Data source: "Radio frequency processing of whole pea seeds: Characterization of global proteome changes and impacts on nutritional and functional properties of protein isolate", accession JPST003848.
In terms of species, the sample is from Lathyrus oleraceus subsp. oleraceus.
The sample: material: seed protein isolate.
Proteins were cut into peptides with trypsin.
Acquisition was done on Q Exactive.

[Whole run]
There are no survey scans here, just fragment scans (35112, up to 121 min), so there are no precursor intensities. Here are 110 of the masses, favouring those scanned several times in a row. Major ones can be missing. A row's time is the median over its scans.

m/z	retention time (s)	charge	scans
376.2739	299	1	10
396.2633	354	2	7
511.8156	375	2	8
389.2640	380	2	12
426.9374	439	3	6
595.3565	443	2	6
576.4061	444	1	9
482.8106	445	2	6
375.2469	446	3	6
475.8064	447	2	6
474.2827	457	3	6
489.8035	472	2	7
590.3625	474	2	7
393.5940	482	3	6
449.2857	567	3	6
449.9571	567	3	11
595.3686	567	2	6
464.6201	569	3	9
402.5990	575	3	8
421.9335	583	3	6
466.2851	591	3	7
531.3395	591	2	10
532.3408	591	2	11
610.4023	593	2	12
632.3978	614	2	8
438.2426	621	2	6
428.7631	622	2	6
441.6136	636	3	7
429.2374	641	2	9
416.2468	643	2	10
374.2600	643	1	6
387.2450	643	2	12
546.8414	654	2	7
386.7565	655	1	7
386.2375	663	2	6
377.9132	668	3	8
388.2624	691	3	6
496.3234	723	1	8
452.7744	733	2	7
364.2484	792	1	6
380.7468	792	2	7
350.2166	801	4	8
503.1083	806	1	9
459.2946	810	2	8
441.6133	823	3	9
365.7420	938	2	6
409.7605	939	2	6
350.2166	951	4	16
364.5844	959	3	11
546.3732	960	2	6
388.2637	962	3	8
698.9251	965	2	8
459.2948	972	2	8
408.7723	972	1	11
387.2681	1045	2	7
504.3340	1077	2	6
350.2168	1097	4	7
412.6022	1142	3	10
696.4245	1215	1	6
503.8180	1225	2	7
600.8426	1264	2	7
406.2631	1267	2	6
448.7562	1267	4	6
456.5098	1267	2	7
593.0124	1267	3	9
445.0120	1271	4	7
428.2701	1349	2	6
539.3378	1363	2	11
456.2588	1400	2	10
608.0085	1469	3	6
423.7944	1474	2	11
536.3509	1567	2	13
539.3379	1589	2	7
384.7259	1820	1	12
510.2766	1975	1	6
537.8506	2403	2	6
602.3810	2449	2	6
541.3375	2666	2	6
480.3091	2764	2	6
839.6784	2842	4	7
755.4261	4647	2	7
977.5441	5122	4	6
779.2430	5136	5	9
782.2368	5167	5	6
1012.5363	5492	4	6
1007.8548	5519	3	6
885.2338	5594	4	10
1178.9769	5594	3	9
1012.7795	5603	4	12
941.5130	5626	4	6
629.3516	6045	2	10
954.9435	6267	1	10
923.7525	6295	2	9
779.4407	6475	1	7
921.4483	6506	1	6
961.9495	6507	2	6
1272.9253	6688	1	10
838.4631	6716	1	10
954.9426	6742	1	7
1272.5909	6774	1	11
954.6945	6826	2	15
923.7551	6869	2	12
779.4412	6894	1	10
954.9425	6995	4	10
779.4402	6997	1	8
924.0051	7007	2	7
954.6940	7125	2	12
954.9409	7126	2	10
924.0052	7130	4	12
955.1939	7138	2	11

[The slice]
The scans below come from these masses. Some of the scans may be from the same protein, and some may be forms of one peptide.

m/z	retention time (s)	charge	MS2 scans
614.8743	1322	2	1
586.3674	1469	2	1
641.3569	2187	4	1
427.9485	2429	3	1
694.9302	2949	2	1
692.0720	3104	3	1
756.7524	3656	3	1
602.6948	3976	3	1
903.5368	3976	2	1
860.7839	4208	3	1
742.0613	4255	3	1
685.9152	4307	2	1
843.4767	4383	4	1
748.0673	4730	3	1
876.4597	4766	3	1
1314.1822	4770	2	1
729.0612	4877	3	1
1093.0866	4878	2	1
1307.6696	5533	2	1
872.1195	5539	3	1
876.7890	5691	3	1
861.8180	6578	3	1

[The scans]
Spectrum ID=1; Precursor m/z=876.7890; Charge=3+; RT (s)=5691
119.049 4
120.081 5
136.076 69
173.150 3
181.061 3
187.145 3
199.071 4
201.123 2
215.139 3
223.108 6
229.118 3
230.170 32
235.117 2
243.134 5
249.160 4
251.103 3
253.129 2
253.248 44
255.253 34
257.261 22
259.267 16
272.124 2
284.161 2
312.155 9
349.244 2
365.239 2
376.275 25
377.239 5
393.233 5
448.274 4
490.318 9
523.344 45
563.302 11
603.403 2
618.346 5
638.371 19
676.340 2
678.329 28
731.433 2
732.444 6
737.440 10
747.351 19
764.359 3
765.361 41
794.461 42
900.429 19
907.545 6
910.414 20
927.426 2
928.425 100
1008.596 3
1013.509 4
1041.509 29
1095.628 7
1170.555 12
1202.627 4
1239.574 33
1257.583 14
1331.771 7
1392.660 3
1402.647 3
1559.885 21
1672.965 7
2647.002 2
Possible peptides:
1. [TMT6plex]-FADDSYIESYISTIGVDFK[TMT6plex], probability 0.99
From: a variant or close relative of Ras- protein RABD2a (KIW84_033282, A0A9D4XW79)
Fragment annotation: 120.081 imm. F; 136.076 imm. Y; 187.145 int TI-CO; 201.123 int IS; 215.139 int TI; 223.108 int SY-CO; 230.170 whole tag; 243.134 int IE; 251.103 int SY; 272.124 int GVD; 349.244 a1; 376.275 y1; 377.239 b1; 448.274 b2; 523.344 y2; 563.302 b3; 638.371 y3; 678.329 b4; 737.440 y4; 747.351 b5-H2O; 765.361 b5; 794.461 y5; 900.429 a6; 907.545 y6; 910.414 b6-H2O; 928.425 b6; 1008.596 y7; 1013.509 a7; 1041.509 b7; 1095.628 y8; 1170.555 b8; 1239.574 b9-H2O; 1257.583 b9; 1402.647 b10-H2O

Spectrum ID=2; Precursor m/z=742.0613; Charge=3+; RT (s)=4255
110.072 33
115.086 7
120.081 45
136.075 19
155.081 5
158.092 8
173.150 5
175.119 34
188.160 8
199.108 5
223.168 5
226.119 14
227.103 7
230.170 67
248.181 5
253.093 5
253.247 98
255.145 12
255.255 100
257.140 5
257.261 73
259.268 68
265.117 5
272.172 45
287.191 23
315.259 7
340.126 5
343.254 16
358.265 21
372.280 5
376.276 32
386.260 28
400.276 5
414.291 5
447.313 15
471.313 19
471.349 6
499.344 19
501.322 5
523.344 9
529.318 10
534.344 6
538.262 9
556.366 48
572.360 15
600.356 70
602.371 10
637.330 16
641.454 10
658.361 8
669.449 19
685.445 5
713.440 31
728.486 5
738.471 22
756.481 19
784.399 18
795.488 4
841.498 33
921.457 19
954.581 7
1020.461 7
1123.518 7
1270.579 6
Possible peptides:
1. [TMT6plex]-IQEIQLFSDHFVAYER, probability 0.99
From: Prolyl endopeptidase (KIW84_066336, A0A9D5ABH3)
Fragment annotation: 110.072 imm. H; 120.081 imm. F; 136.075 imm. Y; 158.092 y1-NH3; 175.119 y1; 230.170 whole tag; 315.259 a1; 340.126 int SDH; 343.254 b1; 471.313 b2; 538.262 y4; 572.360 a3; 600.356 b3; 637.330 y5; 685.445 a4; 713.440 b4; 784.399 y6; 841.498 b5; 921.457 y7; 954.581 b6; 1123.518 y9; 1270.579 y10

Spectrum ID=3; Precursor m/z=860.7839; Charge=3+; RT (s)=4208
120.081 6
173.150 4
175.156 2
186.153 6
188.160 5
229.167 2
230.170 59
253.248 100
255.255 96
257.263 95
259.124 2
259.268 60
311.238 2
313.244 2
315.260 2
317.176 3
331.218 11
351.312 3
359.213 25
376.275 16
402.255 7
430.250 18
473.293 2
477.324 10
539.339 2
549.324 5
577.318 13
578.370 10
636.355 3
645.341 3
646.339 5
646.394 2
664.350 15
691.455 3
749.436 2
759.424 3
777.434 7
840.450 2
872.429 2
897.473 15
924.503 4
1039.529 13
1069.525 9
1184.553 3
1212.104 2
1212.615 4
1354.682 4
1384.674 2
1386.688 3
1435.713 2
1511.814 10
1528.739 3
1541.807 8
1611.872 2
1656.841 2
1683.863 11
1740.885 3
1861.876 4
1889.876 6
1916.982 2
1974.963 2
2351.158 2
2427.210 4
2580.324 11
Possible peptides:
1. [+229.1629]-EAFSLFDK[+229.1629]DGDGC[+45.9877]ITTK[+229.1629], probability 0.90
From: Calmodulin-1 (KIW84_055276, A0A9D4WXU8)
Fragment annotation: 120.081 imm. F; 230.170 whole tag; 331.218 a1; 359.213 b1; 376.275 y1; 402.255 a2; 430.250 b2; 477.324 y2; 549.324 a3; 577.318 b3; 578.370 y3; 636.355 a4; 645.341 int DK[+229.1629]DG; 646.339 b4-H2O; 664.350 b4; 691.455 y4; 749.436 a5; 759.424 b5-H2O; 777.434 b5; 840.450 y5; 897.473 y6; 924.503 b6; 1039.529 b7; 1069.525 y8; 1184.553 y9; 1511.814 b9; 1541.807 y10; 1656.841 y11; 1683.863 b11; 1740.885 b12; 1861.876 a13; 1889.876 b13; 1916.982 y13; 2580.324 precursor

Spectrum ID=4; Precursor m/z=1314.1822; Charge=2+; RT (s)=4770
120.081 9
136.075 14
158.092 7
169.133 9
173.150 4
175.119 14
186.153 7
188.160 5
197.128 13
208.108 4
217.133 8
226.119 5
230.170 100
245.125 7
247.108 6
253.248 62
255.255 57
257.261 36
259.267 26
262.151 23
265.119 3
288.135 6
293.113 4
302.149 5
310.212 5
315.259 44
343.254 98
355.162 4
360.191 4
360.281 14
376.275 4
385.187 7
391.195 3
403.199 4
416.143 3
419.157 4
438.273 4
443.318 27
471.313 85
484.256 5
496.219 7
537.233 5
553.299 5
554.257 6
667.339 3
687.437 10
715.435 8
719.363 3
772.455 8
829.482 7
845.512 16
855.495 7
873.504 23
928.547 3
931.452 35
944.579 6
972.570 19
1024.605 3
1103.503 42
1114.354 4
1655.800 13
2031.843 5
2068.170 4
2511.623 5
Possible peptides:
1. [TMT6plex]-LQPFGTVPVIQDGDYTLYESR, probability 0.99
From: glutathione transferase (KIW84_020470, A0A9D4Y5S3)
Fragment annotation: 120.081 imm. F; 136.075 imm. Y; 158.092 y1-NH3; 169.133 int VP-CO; 175.119 y1; 197.128 int VP; 226.119 int QP; 230.170 whole tag; 245.125 y2-NH3; 247.108 int YT-H2O; 262.151 y2; 265.119 int YT; 293.113 int YE; 302.149 int PFG; 310.212 int PVI; 315.259 a1; 343.254 b1; 391.195 y3; 403.199 int PFGT; 416.143 int QDGD; 438.273 int PVIQ; 443.318 a2; 471.313 b2; 537.233 y4-NH3; 553.299 int PVIQD; 554.257 y4; 667.339 y5; 687.437 a4; 715.435 b4; 772.455 b5; 845.512 a6; 855.495 b6-H2O; 873.504 b6; 931.452 y7; 944.579 a7; 972.570 b7; 1103.503 y9; 1655.800 y14

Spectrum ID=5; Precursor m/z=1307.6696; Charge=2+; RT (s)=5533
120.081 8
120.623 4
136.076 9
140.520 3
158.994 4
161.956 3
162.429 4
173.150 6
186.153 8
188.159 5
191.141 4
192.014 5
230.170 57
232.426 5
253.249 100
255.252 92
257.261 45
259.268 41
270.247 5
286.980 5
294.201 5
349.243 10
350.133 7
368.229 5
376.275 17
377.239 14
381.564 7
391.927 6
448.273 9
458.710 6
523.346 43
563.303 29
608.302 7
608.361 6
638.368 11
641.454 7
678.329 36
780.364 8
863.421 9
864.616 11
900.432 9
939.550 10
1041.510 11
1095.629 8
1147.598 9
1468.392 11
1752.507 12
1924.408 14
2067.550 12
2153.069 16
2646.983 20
Possible peptides:
1. [TMT6plex]-FADDSYIDSYISTIGVDFK[TMT6plex], probability 0.65
2. [TMT6plex]-FADDSYLDSYISTIGVDFK[TMT6plex], probability 0.35
Leucine and isoleucine cannot be told apart here.
From: Ras- protein RABD2a (KIW84_033282, A0A9D4XW79)
Fragment annotation under the best match: 120.081 imm. F; 136.076 imm. Y; 230.170 whole tag; 349.243 a1; 376.275 y1; 377.239 b1; 448.273 b2; 523.346 y2; 563.303 b3; 638.368 y3; 678.329 b4; 1041.510 b7; 1095.629 y8

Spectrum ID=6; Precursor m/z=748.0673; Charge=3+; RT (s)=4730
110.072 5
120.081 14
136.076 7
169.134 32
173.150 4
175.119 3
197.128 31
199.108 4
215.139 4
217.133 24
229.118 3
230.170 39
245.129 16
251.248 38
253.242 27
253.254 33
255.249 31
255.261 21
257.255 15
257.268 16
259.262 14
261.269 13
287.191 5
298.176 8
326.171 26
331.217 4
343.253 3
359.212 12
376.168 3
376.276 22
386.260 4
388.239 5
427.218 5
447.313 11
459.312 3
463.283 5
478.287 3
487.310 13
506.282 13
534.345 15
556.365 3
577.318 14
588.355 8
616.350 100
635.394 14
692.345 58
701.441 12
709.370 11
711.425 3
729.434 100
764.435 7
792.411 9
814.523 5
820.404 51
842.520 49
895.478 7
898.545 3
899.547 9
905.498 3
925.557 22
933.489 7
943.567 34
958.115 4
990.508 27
Possible peptides:
1. [TMT6plex]-EFADQIGIPFMETSAK[TMT6plex], probability 0.99
From: a variant or close relative of Ras- protein RABD2a (KIW84_033282, A0A9D4XW79)
Fragment annotation: 120.081 imm. F; 230.170 whole tag; 331.217 a1; 359.212 b1; 376.168 int PFM; 376.276 y1; 447.313 y2; 478.287 a2; 506.282 b2; 534.345 y3; 577.318 b3; 635.394 y4; 692.345 b4; 764.435 y5; 792.411 a5; 820.404 b5; 895.478 y6; 905.498 a6; 933.489 b6; 990.508 b7

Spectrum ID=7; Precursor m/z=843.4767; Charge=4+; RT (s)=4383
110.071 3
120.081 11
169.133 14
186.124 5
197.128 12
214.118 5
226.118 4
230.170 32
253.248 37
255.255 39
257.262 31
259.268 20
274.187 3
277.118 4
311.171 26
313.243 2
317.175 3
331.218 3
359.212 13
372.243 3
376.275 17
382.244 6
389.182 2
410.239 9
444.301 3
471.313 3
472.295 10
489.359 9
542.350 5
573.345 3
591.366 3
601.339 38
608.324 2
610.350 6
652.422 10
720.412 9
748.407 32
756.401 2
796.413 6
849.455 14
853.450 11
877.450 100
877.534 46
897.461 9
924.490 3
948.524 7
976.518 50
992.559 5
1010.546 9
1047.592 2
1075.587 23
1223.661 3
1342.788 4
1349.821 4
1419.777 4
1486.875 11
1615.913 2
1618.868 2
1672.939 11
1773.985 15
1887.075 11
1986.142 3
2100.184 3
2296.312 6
Possible peptides:
1. [TMT6plex]-EIEFEVVPVNVLTGEHK[TMT6plex]DPQYLK[TMT6plex], probability 0.99
From: glutathione transferase (KIW84_020470, A0A9D4Y5S3)
Fragment annotation: 110.071 imm. H; 120.081 imm. F; 169.133 int VP-CO; 186.124 int VN-CO; 197.128 int VP; 214.118 int VN; 226.118 int PQ; 230.170 whole tag; 277.118 int EF; 311.171 int PVN; 331.218 a1; 359.212 b1; 376.275 y1; 389.182 int PQY; 410.239 int VPVN; 444.301 a2; 472.295 b2; 489.359 y2; 573.345 a3; 601.339 b3; 610.350 int HK[TMT6plex]D; 652.422 y3; 720.412 a4; 748.407 b4; 849.455 a5; 877.450 b5; 877.534 y5; 948.524 a6; 976.518 b6; 992.559 y6; 1047.592 a7; 1075.587 b7; 1349.821 y7; 1486.875 y8; 1615.913 y9; 1672.939 y10; 1773.985 y11; 1887.075 y12; 1986.142 y13; 2100.184 y14; 2296.312 y16

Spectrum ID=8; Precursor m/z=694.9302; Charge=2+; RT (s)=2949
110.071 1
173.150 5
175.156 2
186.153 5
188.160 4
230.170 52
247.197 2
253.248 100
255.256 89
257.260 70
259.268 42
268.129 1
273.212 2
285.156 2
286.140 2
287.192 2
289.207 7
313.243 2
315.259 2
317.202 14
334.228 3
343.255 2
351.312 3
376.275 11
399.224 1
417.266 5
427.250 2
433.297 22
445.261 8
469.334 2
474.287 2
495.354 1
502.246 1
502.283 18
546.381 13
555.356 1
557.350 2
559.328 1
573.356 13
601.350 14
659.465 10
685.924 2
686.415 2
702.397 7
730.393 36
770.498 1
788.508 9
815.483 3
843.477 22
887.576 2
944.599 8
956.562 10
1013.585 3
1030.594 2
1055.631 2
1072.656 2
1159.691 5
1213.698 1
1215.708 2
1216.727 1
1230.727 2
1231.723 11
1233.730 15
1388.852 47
Possible peptides:
1. [TMT6plex]-SQGVELLGK[TMT6plex], probability 0.99
From: glutathione transferase (KIW84_020470, A0A9D4Y5S3)
Fragment annotation: 230.170 whole tag; 268.129 int GVE-H2O; 285.156 int QGV; 286.140 int GVE; 289.207 a1; 317.202 b1; 376.275 y1; 399.224 int GVEL; 417.266 a2; 427.250 b2-H2O; 433.297 y2; 445.261 b2; 474.287 a3; 502.283 b3; 546.381 y3; 573.356 a4; 601.350 b4; 659.465 y4; 685.924 precursor-H2O++; 686.415 precursor-NH3++; 702.397 a5; 730.393 b5; 770.498 y5-H2O; 788.508 y5; 815.483 a6; 843.477 b6; 887.576 y6; 944.599 y7; 956.562 b7; 1013.585 b8; 1055.631 y8-NH3; 1072.656 y8; 1388.852 precursor

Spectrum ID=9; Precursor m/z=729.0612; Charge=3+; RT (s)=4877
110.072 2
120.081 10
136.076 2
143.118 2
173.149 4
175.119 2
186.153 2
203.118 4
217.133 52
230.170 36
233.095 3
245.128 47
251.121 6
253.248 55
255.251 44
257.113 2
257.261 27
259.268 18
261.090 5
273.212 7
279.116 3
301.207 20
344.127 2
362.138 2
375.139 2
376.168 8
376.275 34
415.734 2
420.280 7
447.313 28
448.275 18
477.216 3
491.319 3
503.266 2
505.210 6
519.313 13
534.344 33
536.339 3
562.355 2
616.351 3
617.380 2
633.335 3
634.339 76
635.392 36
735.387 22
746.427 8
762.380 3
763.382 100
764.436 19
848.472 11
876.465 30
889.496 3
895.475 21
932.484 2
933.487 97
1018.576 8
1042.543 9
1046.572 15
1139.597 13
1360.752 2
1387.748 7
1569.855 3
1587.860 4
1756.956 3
Possible peptides:
1. [TMT6plex]-AFADEIGIPFMETSAK[TMT6plex], probability 0.99
From: Ras- protein RABD2a (KIW84_033282, A0A9D4XW79)
Fragment annotation: 120.081 imm. F; 217.133 int PF-CO; 230.170 whole tag; 233.095 int ME-CO; 245.128 int PF; 251.121 int FM-CO; 261.090 int ME; 273.212 a1; 279.116 int FM; 301.207 b1; 344.127 int MET-H2O; 362.138 int MET; 376.168 int PFM; 376.275 y1; 420.280 a2; 447.313 y2; 448.275 b2; 491.319 a3; 505.210 int PFME; 519.313 b3; 534.344 y3; 617.380 y4-H2O; 634.339 b4; 635.392 y4; 735.387 a5; 746.427 y5-H2O; 763.382 b5; 764.436 y5; 848.472 a6; 876.465 b6; 895.475 y6; 933.487 b7; 1018.576 a8; 1042.543 y7; 1046.572 b8; 1139.597 y8

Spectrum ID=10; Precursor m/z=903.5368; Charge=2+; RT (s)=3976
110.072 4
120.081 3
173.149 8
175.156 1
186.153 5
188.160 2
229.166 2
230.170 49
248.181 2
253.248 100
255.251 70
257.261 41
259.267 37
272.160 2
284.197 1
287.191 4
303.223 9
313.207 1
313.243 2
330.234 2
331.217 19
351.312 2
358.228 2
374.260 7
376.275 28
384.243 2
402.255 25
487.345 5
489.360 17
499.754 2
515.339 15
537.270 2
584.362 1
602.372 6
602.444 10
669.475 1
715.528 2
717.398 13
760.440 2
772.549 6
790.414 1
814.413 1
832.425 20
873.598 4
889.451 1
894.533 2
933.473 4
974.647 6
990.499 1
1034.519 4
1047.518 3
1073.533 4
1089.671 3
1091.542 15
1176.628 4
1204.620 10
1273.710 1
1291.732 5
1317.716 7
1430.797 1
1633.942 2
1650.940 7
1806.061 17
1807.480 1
Possible peptides:
1. [TMT6plex]-TALSDDTTGLLLK[TMT6plex], probability 0.99
From: Uncharacterized protein (KIW84_020075, A0A9D4Y415)
Fragment annotation: 230.170 whole tag; 272.160 int ALS; 284.197 int GLL; 303.223 a1; 331.217 b1; 374.260 a2; 376.275 y1; 384.243 b2-H2O; 402.255 b2; 487.345 a3; 489.360 y2; 515.339 b3; 584.362 b4-H2O; 602.372 b4; 602.444 y3; 715.528 y4; 717.398 b5; 772.549 y5; 814.413 b6-H2O; 832.425 b6; 873.598 y6; 894.533 precursor-H2O++; 933.473 b7; 974.647 y7; 1034.519 b8; 1073.533 b9-H2O; 1089.671 y8; 1091.542 b9; 1176.628 a10; 1204.620 b10; 1273.710 y10-H2O; 1291.732 y10; 1317.716 b11; 1430.797 b12; 1806.061 precursor

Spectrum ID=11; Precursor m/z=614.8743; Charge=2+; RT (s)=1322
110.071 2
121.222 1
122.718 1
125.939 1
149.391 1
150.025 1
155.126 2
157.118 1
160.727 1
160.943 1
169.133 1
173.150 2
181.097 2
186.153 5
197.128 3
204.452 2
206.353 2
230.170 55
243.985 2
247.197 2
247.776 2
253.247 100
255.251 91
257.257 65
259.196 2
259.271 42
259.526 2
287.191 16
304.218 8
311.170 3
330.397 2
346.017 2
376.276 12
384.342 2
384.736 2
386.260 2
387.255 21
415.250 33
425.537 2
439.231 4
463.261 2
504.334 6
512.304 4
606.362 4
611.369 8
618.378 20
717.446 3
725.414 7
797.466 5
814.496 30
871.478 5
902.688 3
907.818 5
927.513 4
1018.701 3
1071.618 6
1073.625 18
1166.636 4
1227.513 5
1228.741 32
Possible peptides:
1. [TMT6plex]-GQPVNQK[TMT6plex], probability 0.99
From: a variant or close relative of Ras- protein RABD2a (KIW84_033282, A0A9D4XW79)
Fragment annotation: 230.170 whole tag; 259.196 a1; 287.191 b1; 311.170 int PVN; 376.276 y1; 387.255 a2; 415.250 b2; 439.231 int QPVN; 504.334 y2; 512.304 b3; 606.362 precursor-NH3++; 611.369 b4; 618.378 y3; 717.446 y4; 725.414 b5; 797.466 y5-NH3; 814.496 y5; 1228.741 precursor

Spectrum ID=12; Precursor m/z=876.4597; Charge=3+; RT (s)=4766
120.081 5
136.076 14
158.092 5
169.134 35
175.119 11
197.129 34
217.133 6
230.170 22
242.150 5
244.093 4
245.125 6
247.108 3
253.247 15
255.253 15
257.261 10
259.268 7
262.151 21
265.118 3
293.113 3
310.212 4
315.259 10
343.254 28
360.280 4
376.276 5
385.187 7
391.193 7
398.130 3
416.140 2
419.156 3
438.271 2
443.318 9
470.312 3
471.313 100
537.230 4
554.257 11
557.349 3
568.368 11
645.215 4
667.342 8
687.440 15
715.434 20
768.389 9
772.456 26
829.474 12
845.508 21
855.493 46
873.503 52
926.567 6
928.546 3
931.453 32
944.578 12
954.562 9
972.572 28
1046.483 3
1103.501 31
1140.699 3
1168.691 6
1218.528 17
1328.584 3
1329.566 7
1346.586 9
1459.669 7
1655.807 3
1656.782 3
Same neutral mass as scan 4, at another charge and at about the same time. Shared peaks include scan 4's b7, y1, y2, y3, y4, y5, y7 and y9.
Possible peptides:
1. [TMT6plex]-LQPFGTVPVIQDGDYTLYESR, probability 0.99
From: glutathione transferase (KIW84_020470, A0A9D4Y5S3)
Fragment annotation: 120.081 imm. F; 136.076 imm. Y; 158.092 y1-NH3; 169.134 int VP-CO; 175.119 y1; 197.129 int VP; 230.170 whole tag; 242.150 int IQ; 244.093 int QD; 245.125 y2-NH3; 247.108 int YT-H2O; 262.151 y2; 265.118 int YT; 293.113 int YE; 310.212 int PVI; 315.259 a1; 343.254 b1; 391.193 y3; 416.140 int QDGD; 438.271 int PVIQ; 443.318 a2; 471.313 b2; 537.230 y4-NH3; 554.257 y4; 568.368 b3; 667.342 y5; 687.440 a4; 715.434 b4; 768.389 y6; 772.456 b5; 845.508 a6; 855.493 b6-H2O; 873.503 b6; 931.453 y7; 944.578 a7; 954.562 b7-H2O; 972.572 b7; 1046.483 y8; 1103.501 y9; 1140.699 a9; 1168.691 b9; 1218.528 y10; 1328.584 y11-H2O; 1329.566 y11-NH3; 1346.586 y11; 1459.669 y12

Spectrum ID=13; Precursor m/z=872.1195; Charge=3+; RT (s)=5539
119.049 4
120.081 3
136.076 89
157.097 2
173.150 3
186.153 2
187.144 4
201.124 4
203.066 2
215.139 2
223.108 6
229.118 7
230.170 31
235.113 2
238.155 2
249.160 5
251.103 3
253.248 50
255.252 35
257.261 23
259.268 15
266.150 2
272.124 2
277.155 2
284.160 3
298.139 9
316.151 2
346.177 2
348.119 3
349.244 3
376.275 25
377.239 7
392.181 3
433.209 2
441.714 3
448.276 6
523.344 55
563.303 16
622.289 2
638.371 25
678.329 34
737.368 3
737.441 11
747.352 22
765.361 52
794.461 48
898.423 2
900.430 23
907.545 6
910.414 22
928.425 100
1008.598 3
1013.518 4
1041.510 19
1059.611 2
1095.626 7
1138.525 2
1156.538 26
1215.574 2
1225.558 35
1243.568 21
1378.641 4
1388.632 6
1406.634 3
Possible peptides:
1. [TMT6plex]-FADDSYIDSYISTIGVDFK[TMT6plex], probability 0.65
2. [TMT6plex]-FADDSYLDSYISTIGVDFK[TMT6plex], probability 0.35
Leucine and isoleucine cannot be told apart here.
From: Ras- protein RABD2a (KIW84_033282, A0A9D4XW79)
Fragment annotation under the best match: 120.081 imm. F; 136.076 imm. Y; 157.097 int GV; 187.144 int TI-CO; 201.124 int IS; 203.066 int DS; 215.139 int TI; 223.108 int SY-CO; 229.118 int ID; 230.170 whole tag; 249.160 int YI-CO; 251.103 int SY; 272.124 int GVD; 277.155 int YI; 298.139 int IDS-H2O; 316.151 int IDS; 349.244 a1; 376.275 y1; 377.239 b1; 392.181 int YID; 448.276 b2; 523.344 y2; 563.303 b3; 638.371 y3; 678.329 b4; 737.368 a5; 737.441 y4; 747.352 b5-H2O; 765.361 b5; 794.461 y5; 900.430 a6; 907.545 y6; 910.414 b6-H2O; 928.425 b6; 1008.598 y7; 1013.518 a7; 1041.510 b7; 1095.626 y8; 1138.525 b8-H2O; 1156.538 b8; 1215.574 a9; 1225.558 b9-H2O; 1243.568 b9; 1378.641 a10; 1388.632 b10-H2O; 1406.634 b10

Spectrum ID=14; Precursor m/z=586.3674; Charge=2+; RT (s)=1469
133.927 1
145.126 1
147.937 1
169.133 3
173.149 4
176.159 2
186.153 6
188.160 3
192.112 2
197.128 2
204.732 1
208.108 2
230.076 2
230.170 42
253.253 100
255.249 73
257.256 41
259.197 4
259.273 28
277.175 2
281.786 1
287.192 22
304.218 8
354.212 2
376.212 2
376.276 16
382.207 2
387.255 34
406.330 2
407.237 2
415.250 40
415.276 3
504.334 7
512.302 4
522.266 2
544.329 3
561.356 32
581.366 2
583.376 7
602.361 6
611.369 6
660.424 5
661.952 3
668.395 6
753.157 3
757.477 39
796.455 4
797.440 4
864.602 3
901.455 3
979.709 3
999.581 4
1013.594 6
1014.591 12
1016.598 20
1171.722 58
Possible peptides:
1. [TMT6plex]-GQPVGQK[TMT6plex], probability 0.99
From: Ras- protein RABD2a (KIW84_033282, A0A9D4XW79)
Fragment annotation: 230.170 whole tag; 259.197 a1; 287.192 b1; 376.276 y1; 382.207 int QPVG; 387.255 a2; 415.250 b2; 504.334 y2; 512.302 b3; 544.329 y3-NH3; 561.356 y3; 583.376 a4; 611.369 b4; 660.424 y4; 668.395 b5; 757.477 y5; 796.455 b6; 1171.722 precursor

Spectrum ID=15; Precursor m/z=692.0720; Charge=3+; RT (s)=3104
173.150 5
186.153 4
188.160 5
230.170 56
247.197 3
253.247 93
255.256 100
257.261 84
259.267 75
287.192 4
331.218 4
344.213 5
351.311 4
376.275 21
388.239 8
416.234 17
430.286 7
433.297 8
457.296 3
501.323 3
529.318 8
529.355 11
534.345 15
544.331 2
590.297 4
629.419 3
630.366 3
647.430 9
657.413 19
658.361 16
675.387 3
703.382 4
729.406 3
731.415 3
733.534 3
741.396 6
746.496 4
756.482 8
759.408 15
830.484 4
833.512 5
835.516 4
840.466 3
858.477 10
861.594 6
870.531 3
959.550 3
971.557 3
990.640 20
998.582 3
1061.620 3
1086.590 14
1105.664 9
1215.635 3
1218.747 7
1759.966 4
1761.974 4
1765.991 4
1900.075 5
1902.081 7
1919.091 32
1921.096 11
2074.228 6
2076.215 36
Possible peptides:
1. [TMT6plex]-TVVQVNQSDGAVITGK[TMT6plex], probability 0.90
From: Replication protein A 14 kDa subunit B (KIW84_066197, A0A9D4WHJ7)
Fragment annotation: 230.170 whole tag; 331.218 b1; 376.275 y1; 430.286 b2; 433.297 y2; 529.355 b3; 534.345 y3; 629.419 y4-H2O; 647.430 y4; 657.413 b4; 746.496 y5; 756.482 b5; 870.531 b6; 998.582 b7
Likely interfering peptide: [TMT6plex]-GELETVLDEQK[TMT6plex]K[TMT6plex] (3+), giving 416.234 b2; 529.318 b3; 658.361 b4; 733.534 y2; 759.408 b5; 858.477 b6; 861.594 y3; 971.557 b7; 990.640 y4; 1086.590 b8; 1105.664 y5; 1215.635 b9; 1218.747 y6

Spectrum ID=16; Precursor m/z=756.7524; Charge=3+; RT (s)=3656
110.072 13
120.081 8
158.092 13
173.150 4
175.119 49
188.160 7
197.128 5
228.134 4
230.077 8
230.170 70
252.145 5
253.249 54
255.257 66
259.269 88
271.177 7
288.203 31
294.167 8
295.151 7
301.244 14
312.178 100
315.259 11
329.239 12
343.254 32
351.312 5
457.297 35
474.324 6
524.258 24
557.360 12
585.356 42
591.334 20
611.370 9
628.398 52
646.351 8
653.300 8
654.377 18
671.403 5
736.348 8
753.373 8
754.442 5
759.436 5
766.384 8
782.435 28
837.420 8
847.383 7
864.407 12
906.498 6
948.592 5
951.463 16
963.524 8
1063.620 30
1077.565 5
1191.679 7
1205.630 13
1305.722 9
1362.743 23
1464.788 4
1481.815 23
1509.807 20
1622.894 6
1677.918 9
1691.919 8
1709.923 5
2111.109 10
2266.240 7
Possible peptides:
1. [TMT6plex]-VFDK[TMT6plex]DQNGFISAAELR, probability 0.99
From: Calmodulin-1 (KIW84_055276, A0A9D4WXU8)
Fragment annotation: 120.081 imm. F; 158.092 y1-NH3; 175.119 y1; 230.170 whole tag; 271.177 y2-NH3; 288.203 y2; 301.244 a1; 329.239 b1; 591.334 b3; 646.351 y6; 759.436 y7; 906.498 y8; 948.592 b4; 963.524 y9; 1063.620 b5; 1077.565 y10; 1191.679 b6; 1205.630 y11; 1305.722 b7; 1362.743 b8; 1481.815 a9; 1509.807 b9; 1622.894 b10; 1677.918 y13; 1691.919 b11-H2O; 1709.923 b11

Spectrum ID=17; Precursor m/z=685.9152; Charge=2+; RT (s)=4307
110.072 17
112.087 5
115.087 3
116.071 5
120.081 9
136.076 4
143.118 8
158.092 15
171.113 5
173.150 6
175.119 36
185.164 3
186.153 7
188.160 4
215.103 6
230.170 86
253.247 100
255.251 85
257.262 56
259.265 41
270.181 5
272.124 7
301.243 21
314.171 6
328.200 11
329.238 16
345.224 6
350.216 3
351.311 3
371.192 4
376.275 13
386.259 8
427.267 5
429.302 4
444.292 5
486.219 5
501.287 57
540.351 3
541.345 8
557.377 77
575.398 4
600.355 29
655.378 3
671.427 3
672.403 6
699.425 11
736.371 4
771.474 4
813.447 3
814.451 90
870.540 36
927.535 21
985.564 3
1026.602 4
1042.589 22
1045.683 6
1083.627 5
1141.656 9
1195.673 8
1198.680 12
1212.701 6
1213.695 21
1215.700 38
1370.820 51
Possible peptides:
1. [TMT6plex]-VGDVVDLVGLR, probability 0.99
From: Elongation factor Tu, chloroplastic (tufA, O24310)
Fragment annotation: 112.087 imm. R-NH3; 143.118 int GL-CO; 158.092 y1-NH3; 171.113 int GL; 175.119 y1; 215.103 int DV; 230.170 whole tag; 270.181 int LVG; 272.124 int GDV; 301.243 a1; 314.171 int DVV; 328.200 y3-NH3; 329.238 b1; 345.224 y3; 371.192 int GDVV; 386.259 b2; 427.267 y4-NH3; 444.292 y4; 501.287 b3; 540.351 y5-NH3; 557.377 y5; 600.355 b4; 655.378 y6-NH3; 671.427 a5; 672.403 y6; 699.425 b5; 771.474 y7; 814.451 b6; 870.540 y8; 927.535 b7; 985.564 y9; 1026.602 b8; 1042.589 y10; 1083.627 b9; 1370.820 precursor

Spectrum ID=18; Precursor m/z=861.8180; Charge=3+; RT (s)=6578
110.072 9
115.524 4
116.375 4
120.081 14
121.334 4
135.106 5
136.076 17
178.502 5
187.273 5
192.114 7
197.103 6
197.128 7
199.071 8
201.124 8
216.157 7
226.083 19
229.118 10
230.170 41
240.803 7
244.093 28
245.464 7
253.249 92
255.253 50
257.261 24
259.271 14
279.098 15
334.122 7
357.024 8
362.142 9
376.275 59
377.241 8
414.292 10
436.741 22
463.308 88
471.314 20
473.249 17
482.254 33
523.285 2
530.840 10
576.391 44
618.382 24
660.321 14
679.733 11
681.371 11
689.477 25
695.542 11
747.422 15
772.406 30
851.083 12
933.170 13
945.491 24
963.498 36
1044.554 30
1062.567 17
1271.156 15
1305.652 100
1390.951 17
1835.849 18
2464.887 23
Possible peptides:
1. [TMT6plex]-VAAFEDTVNELVYDVLISK[TMT6plex], probability 0.99
From: Conserved oligomeric Golgi complex subunit 7 (KIW84_075048, A0A9D4VSZ6)
Fragment annotation: 120.081 imm. F; 136.076 imm. Y; 201.124 int TV; 226.083 int NE-H2O; 230.170 whole tag; 244.093 int NE; 279.098 int YD; 376.275 y1; 463.308 y2; 471.314 b3; 576.391 y3; 618.382 b4; 689.477 y4; 747.422 b5; 945.491 b7-H2O; 963.498 b7; 1044.554 b8-H2O; 1062.567 b8; 1305.652 b10

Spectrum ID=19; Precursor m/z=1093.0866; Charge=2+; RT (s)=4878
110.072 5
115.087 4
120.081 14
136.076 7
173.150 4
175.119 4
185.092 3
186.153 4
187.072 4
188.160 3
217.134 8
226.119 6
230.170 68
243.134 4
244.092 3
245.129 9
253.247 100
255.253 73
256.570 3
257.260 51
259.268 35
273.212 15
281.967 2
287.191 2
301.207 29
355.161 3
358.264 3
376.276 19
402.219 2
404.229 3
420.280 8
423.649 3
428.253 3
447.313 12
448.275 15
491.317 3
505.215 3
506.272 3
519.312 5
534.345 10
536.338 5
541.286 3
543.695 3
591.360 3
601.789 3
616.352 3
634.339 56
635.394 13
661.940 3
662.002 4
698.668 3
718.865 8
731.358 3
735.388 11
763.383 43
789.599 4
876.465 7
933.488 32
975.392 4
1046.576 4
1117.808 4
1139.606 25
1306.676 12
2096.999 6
The same neutral mass as scan 9, in a different charge state and at about the same time. The peaks in common include scan 9's b6, b7, b8, y1, y2, y3, y4 and y8.
Possible peptides:
1. [TMT6plex]-AFADEIGIPFMETSAK[TMT6plex], probability 0.99
From: Ras- protein RABD2a (KIW84_033282, A0A9D4XW79)
Fragment annotation: 120.081 imm. F; 230.170 whole tag; 273.212 a1; 301.207 b1; 358.264 y1-H2O; 376.276 y1; 420.280 a2; 447.313 y2; 448.275 b2; 491.317 a3; 505.215 int PFME; 519.312 b3; 534.345 y3; 634.339 b4; 635.394 y4; 735.388 a5; 763.383 b5; 876.465 b6; 933.488 b7; 1046.576 b8; 1139.606 y8

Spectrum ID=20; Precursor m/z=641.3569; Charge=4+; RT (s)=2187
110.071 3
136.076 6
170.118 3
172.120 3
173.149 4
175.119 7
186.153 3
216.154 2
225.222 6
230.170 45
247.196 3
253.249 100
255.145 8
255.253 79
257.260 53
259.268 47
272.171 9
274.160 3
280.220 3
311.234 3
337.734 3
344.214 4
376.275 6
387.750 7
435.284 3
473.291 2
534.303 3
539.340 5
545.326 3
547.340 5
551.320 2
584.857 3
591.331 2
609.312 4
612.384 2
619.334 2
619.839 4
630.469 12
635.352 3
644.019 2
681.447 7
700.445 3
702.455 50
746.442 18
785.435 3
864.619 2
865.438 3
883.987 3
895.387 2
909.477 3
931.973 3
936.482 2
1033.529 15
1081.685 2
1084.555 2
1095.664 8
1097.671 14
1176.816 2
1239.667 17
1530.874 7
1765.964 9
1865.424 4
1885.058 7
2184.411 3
Possible peptides: unidentified

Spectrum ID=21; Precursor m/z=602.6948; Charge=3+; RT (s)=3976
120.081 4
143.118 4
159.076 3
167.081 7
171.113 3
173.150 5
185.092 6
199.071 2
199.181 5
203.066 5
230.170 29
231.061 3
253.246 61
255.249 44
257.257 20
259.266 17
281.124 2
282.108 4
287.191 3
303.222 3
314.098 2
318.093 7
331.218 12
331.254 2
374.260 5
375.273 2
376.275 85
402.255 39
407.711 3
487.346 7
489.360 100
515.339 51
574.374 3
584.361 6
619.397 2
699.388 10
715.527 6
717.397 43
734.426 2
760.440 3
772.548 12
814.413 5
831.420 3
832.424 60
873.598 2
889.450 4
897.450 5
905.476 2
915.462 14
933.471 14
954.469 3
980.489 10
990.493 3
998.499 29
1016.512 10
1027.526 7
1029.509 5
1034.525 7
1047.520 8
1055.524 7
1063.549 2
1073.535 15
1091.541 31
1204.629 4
Same neutral mass as scan 10, in a different charge state and at about the same time. The peaks in common include that scan's b8, b9, b10, y1, y2, y4, y5 and y6.
Possible peptides:
1. [TMT6plex]-TALSDDTTGLLLK[TMT6plex], probability 0.99
From: Uncharacterized protein (KIW84_020075, A0A9D4Y415)
Fragment annotation: 143.118 int GL-CO; 159.076 int TG; 171.113 int GL; 203.066 int SD; 230.170 whole tag; 231.061 int DD; 303.222 a1; 318.093 int SDD; 331.218 b1; 374.260 a2; 376.275 y1; 402.255 b2; 487.346 a3; 489.360 y2; 515.339 b3; 584.361 b4-H2O; 699.388 b5-H2O; 715.527 y4; 717.397 b5; 772.548 y5; 814.413 b6-H2O; 832.424 b6; 873.598 y6; 905.476 a7; 915.462 b7-H2O; 933.471 b7; 1016.512 b8-H2O; 1034.525 b8; 1063.549 a9; 1073.535 b9-H2O; 1091.541 b9; 1204.629 b10

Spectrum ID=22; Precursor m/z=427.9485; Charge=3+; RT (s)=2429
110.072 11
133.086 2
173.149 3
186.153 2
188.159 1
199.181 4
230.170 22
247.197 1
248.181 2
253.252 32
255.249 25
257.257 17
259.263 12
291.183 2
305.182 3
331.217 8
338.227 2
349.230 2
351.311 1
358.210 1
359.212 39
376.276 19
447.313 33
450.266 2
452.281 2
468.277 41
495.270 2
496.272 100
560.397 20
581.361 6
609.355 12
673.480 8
Possible peptides:
1. [TMT6plex]-EHILLAK[TMT6plex], probability 0.99
From: Elongation factor Tu, chloroplastic (tufA, O24310)
Fragment annotation: 110.072 imm. H; 230.170 whole tag; 305.182 b3++; 331.217 a1; 359.212 b1; 376.276 y1; 447.313 y2; 468.277 a2; 496.272 b2; 560.397 y3; 581.361 a3; 609.355 b3; 673.480 y4

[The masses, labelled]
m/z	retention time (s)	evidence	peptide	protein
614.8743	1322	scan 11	[TMT6plex]-GQPVNQK[TMT6plex]	a variant or close relative of Ras- protein RABD2a (A0A9D4XW79)
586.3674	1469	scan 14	[TMT6plex]-GQPVGQK[TMT6plex]	Ras- protein RABD2a (A0A9D4XW79)
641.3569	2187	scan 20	unknown	-
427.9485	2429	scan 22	[TMT6plex]-EHILLAK[TMT6plex]	tufA
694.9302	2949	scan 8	[TMT6plex]-SQGVELLGK[TMT6plex]	glutathione transferase (A0A9D4Y5S3)
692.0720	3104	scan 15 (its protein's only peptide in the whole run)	[TMT6plex]-TVVQVNQSDGAVITGK[TMT6plex]	Replication protein A 14 kDa subunit B (A0A9D4WHJ7) (rests on one peptide)
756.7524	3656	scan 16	[TMT6plex]-VFDK[TMT6plex]DQNGFISAAELR	Calmodulin-1 (A0A9D4WXU8)
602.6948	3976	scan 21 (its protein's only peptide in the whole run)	[TMT6plex]-TALSDDTTGLLLK[TMT6plex]	Uncharacterized protein (A0A9D4Y415) (rests on one peptide)
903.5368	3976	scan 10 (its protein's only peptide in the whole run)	[TMT6plex]-TALSDDTTGLLLK[TMT6plex]	Uncharacterized protein (A0A9D4Y415) (rests on one peptide)
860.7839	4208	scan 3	[+229.1629]-EAFSLFDK[+229.1629]DGDGC[+45.9877]ITTK[+229.1629]	Calmodulin-1 (A0A9D4WXU8)
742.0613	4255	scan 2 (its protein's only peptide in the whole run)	[TMT6plex]-IQEIQLFSDHFVAYER	Prolyl endopeptidase (A0A9D5ABH3) (rests on one peptide)
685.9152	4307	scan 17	[TMT6plex]-VGDVVDLVGLR	tufA
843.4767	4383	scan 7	[TMT6plex]-EIEFEVVPVNVLTGEHK[TMT6plex]DPQYLK[TMT6plex]	glutathione transferase (A0A9D4Y5S3)
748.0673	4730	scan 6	[TMT6plex]-EFADQIGIPFMETSAK[TMT6plex]	a variant or close relative of Ras- protein RABD2a (A0A9D4XW79)
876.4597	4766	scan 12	[TMT6plex]-LQPFGTVPVIQDGDYTLYESR	glutathione transferase (A0A9D4Y5S3)
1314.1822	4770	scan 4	[TMT6plex]-LQPFGTVPVIQDGDYTLYESR	glutathione transferase (A0A9D4Y5S3)
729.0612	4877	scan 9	[TMT6plex]-AFADEIGIPFMETSAK[TMT6plex]	Ras- protein RABD2a (A0A9D4XW79)
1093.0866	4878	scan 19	[TMT6plex]-AFADEIGIPFMETSAK[TMT6plex]	Ras- protein RABD2a (A0A9D4XW79)
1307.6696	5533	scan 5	[TMT6plex]-FADDSYIDSYISTIGVDFK[TMT6plex] (I or L uncertain)	Ras- protein RABD2a (A0A9D4XW79)
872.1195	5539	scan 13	[TMT6plex]-FADDSYIDSYISTIGVDFK[TMT6plex] (I or L uncertain)	Ras- protein RABD2a (A0A9D4XW79)
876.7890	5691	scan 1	[TMT6plex]-FADDSYIESYISTIGVDFK[TMT6plex]	a variant or close relative of Ras- protein RABD2a (A0A9D4XW79)
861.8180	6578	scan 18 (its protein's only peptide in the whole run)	[TMT6plex]-VAAFEDTVNELVYDVLISK[TMT6plex]	Conserved oligomeric Golgi complex subunit 7 (A0A9D4VSZ6) (rests on one peptide)

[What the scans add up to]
- Scans 1, 5, 6, 9, 11, 13, 14 and 19: 6 peptides of Ras- protein RABD2a (KIW84_033282, A0A9D4XW79) or of its close relatives.
- Scans 3 and 16: 2 peptides of Calmodulin-1 (KIW84_055276, A0A9D4WXU8). These scans cover residues 55-71 and 132-147 of its 189 residues.
- Scans 4, 7, 8 and 12: 3 peptides of glutathione transferase (KIW84_020470, A0A9D4Y5S3). These scans cover residues 24-67 and 79-87 of its 216 residues.
- Scans 17 and 22: 2 peptides of Elongation factor Tu, chloroplastic (tufA, O24310). These scans cover residues 197-203 and 328-338 of its 488 residues.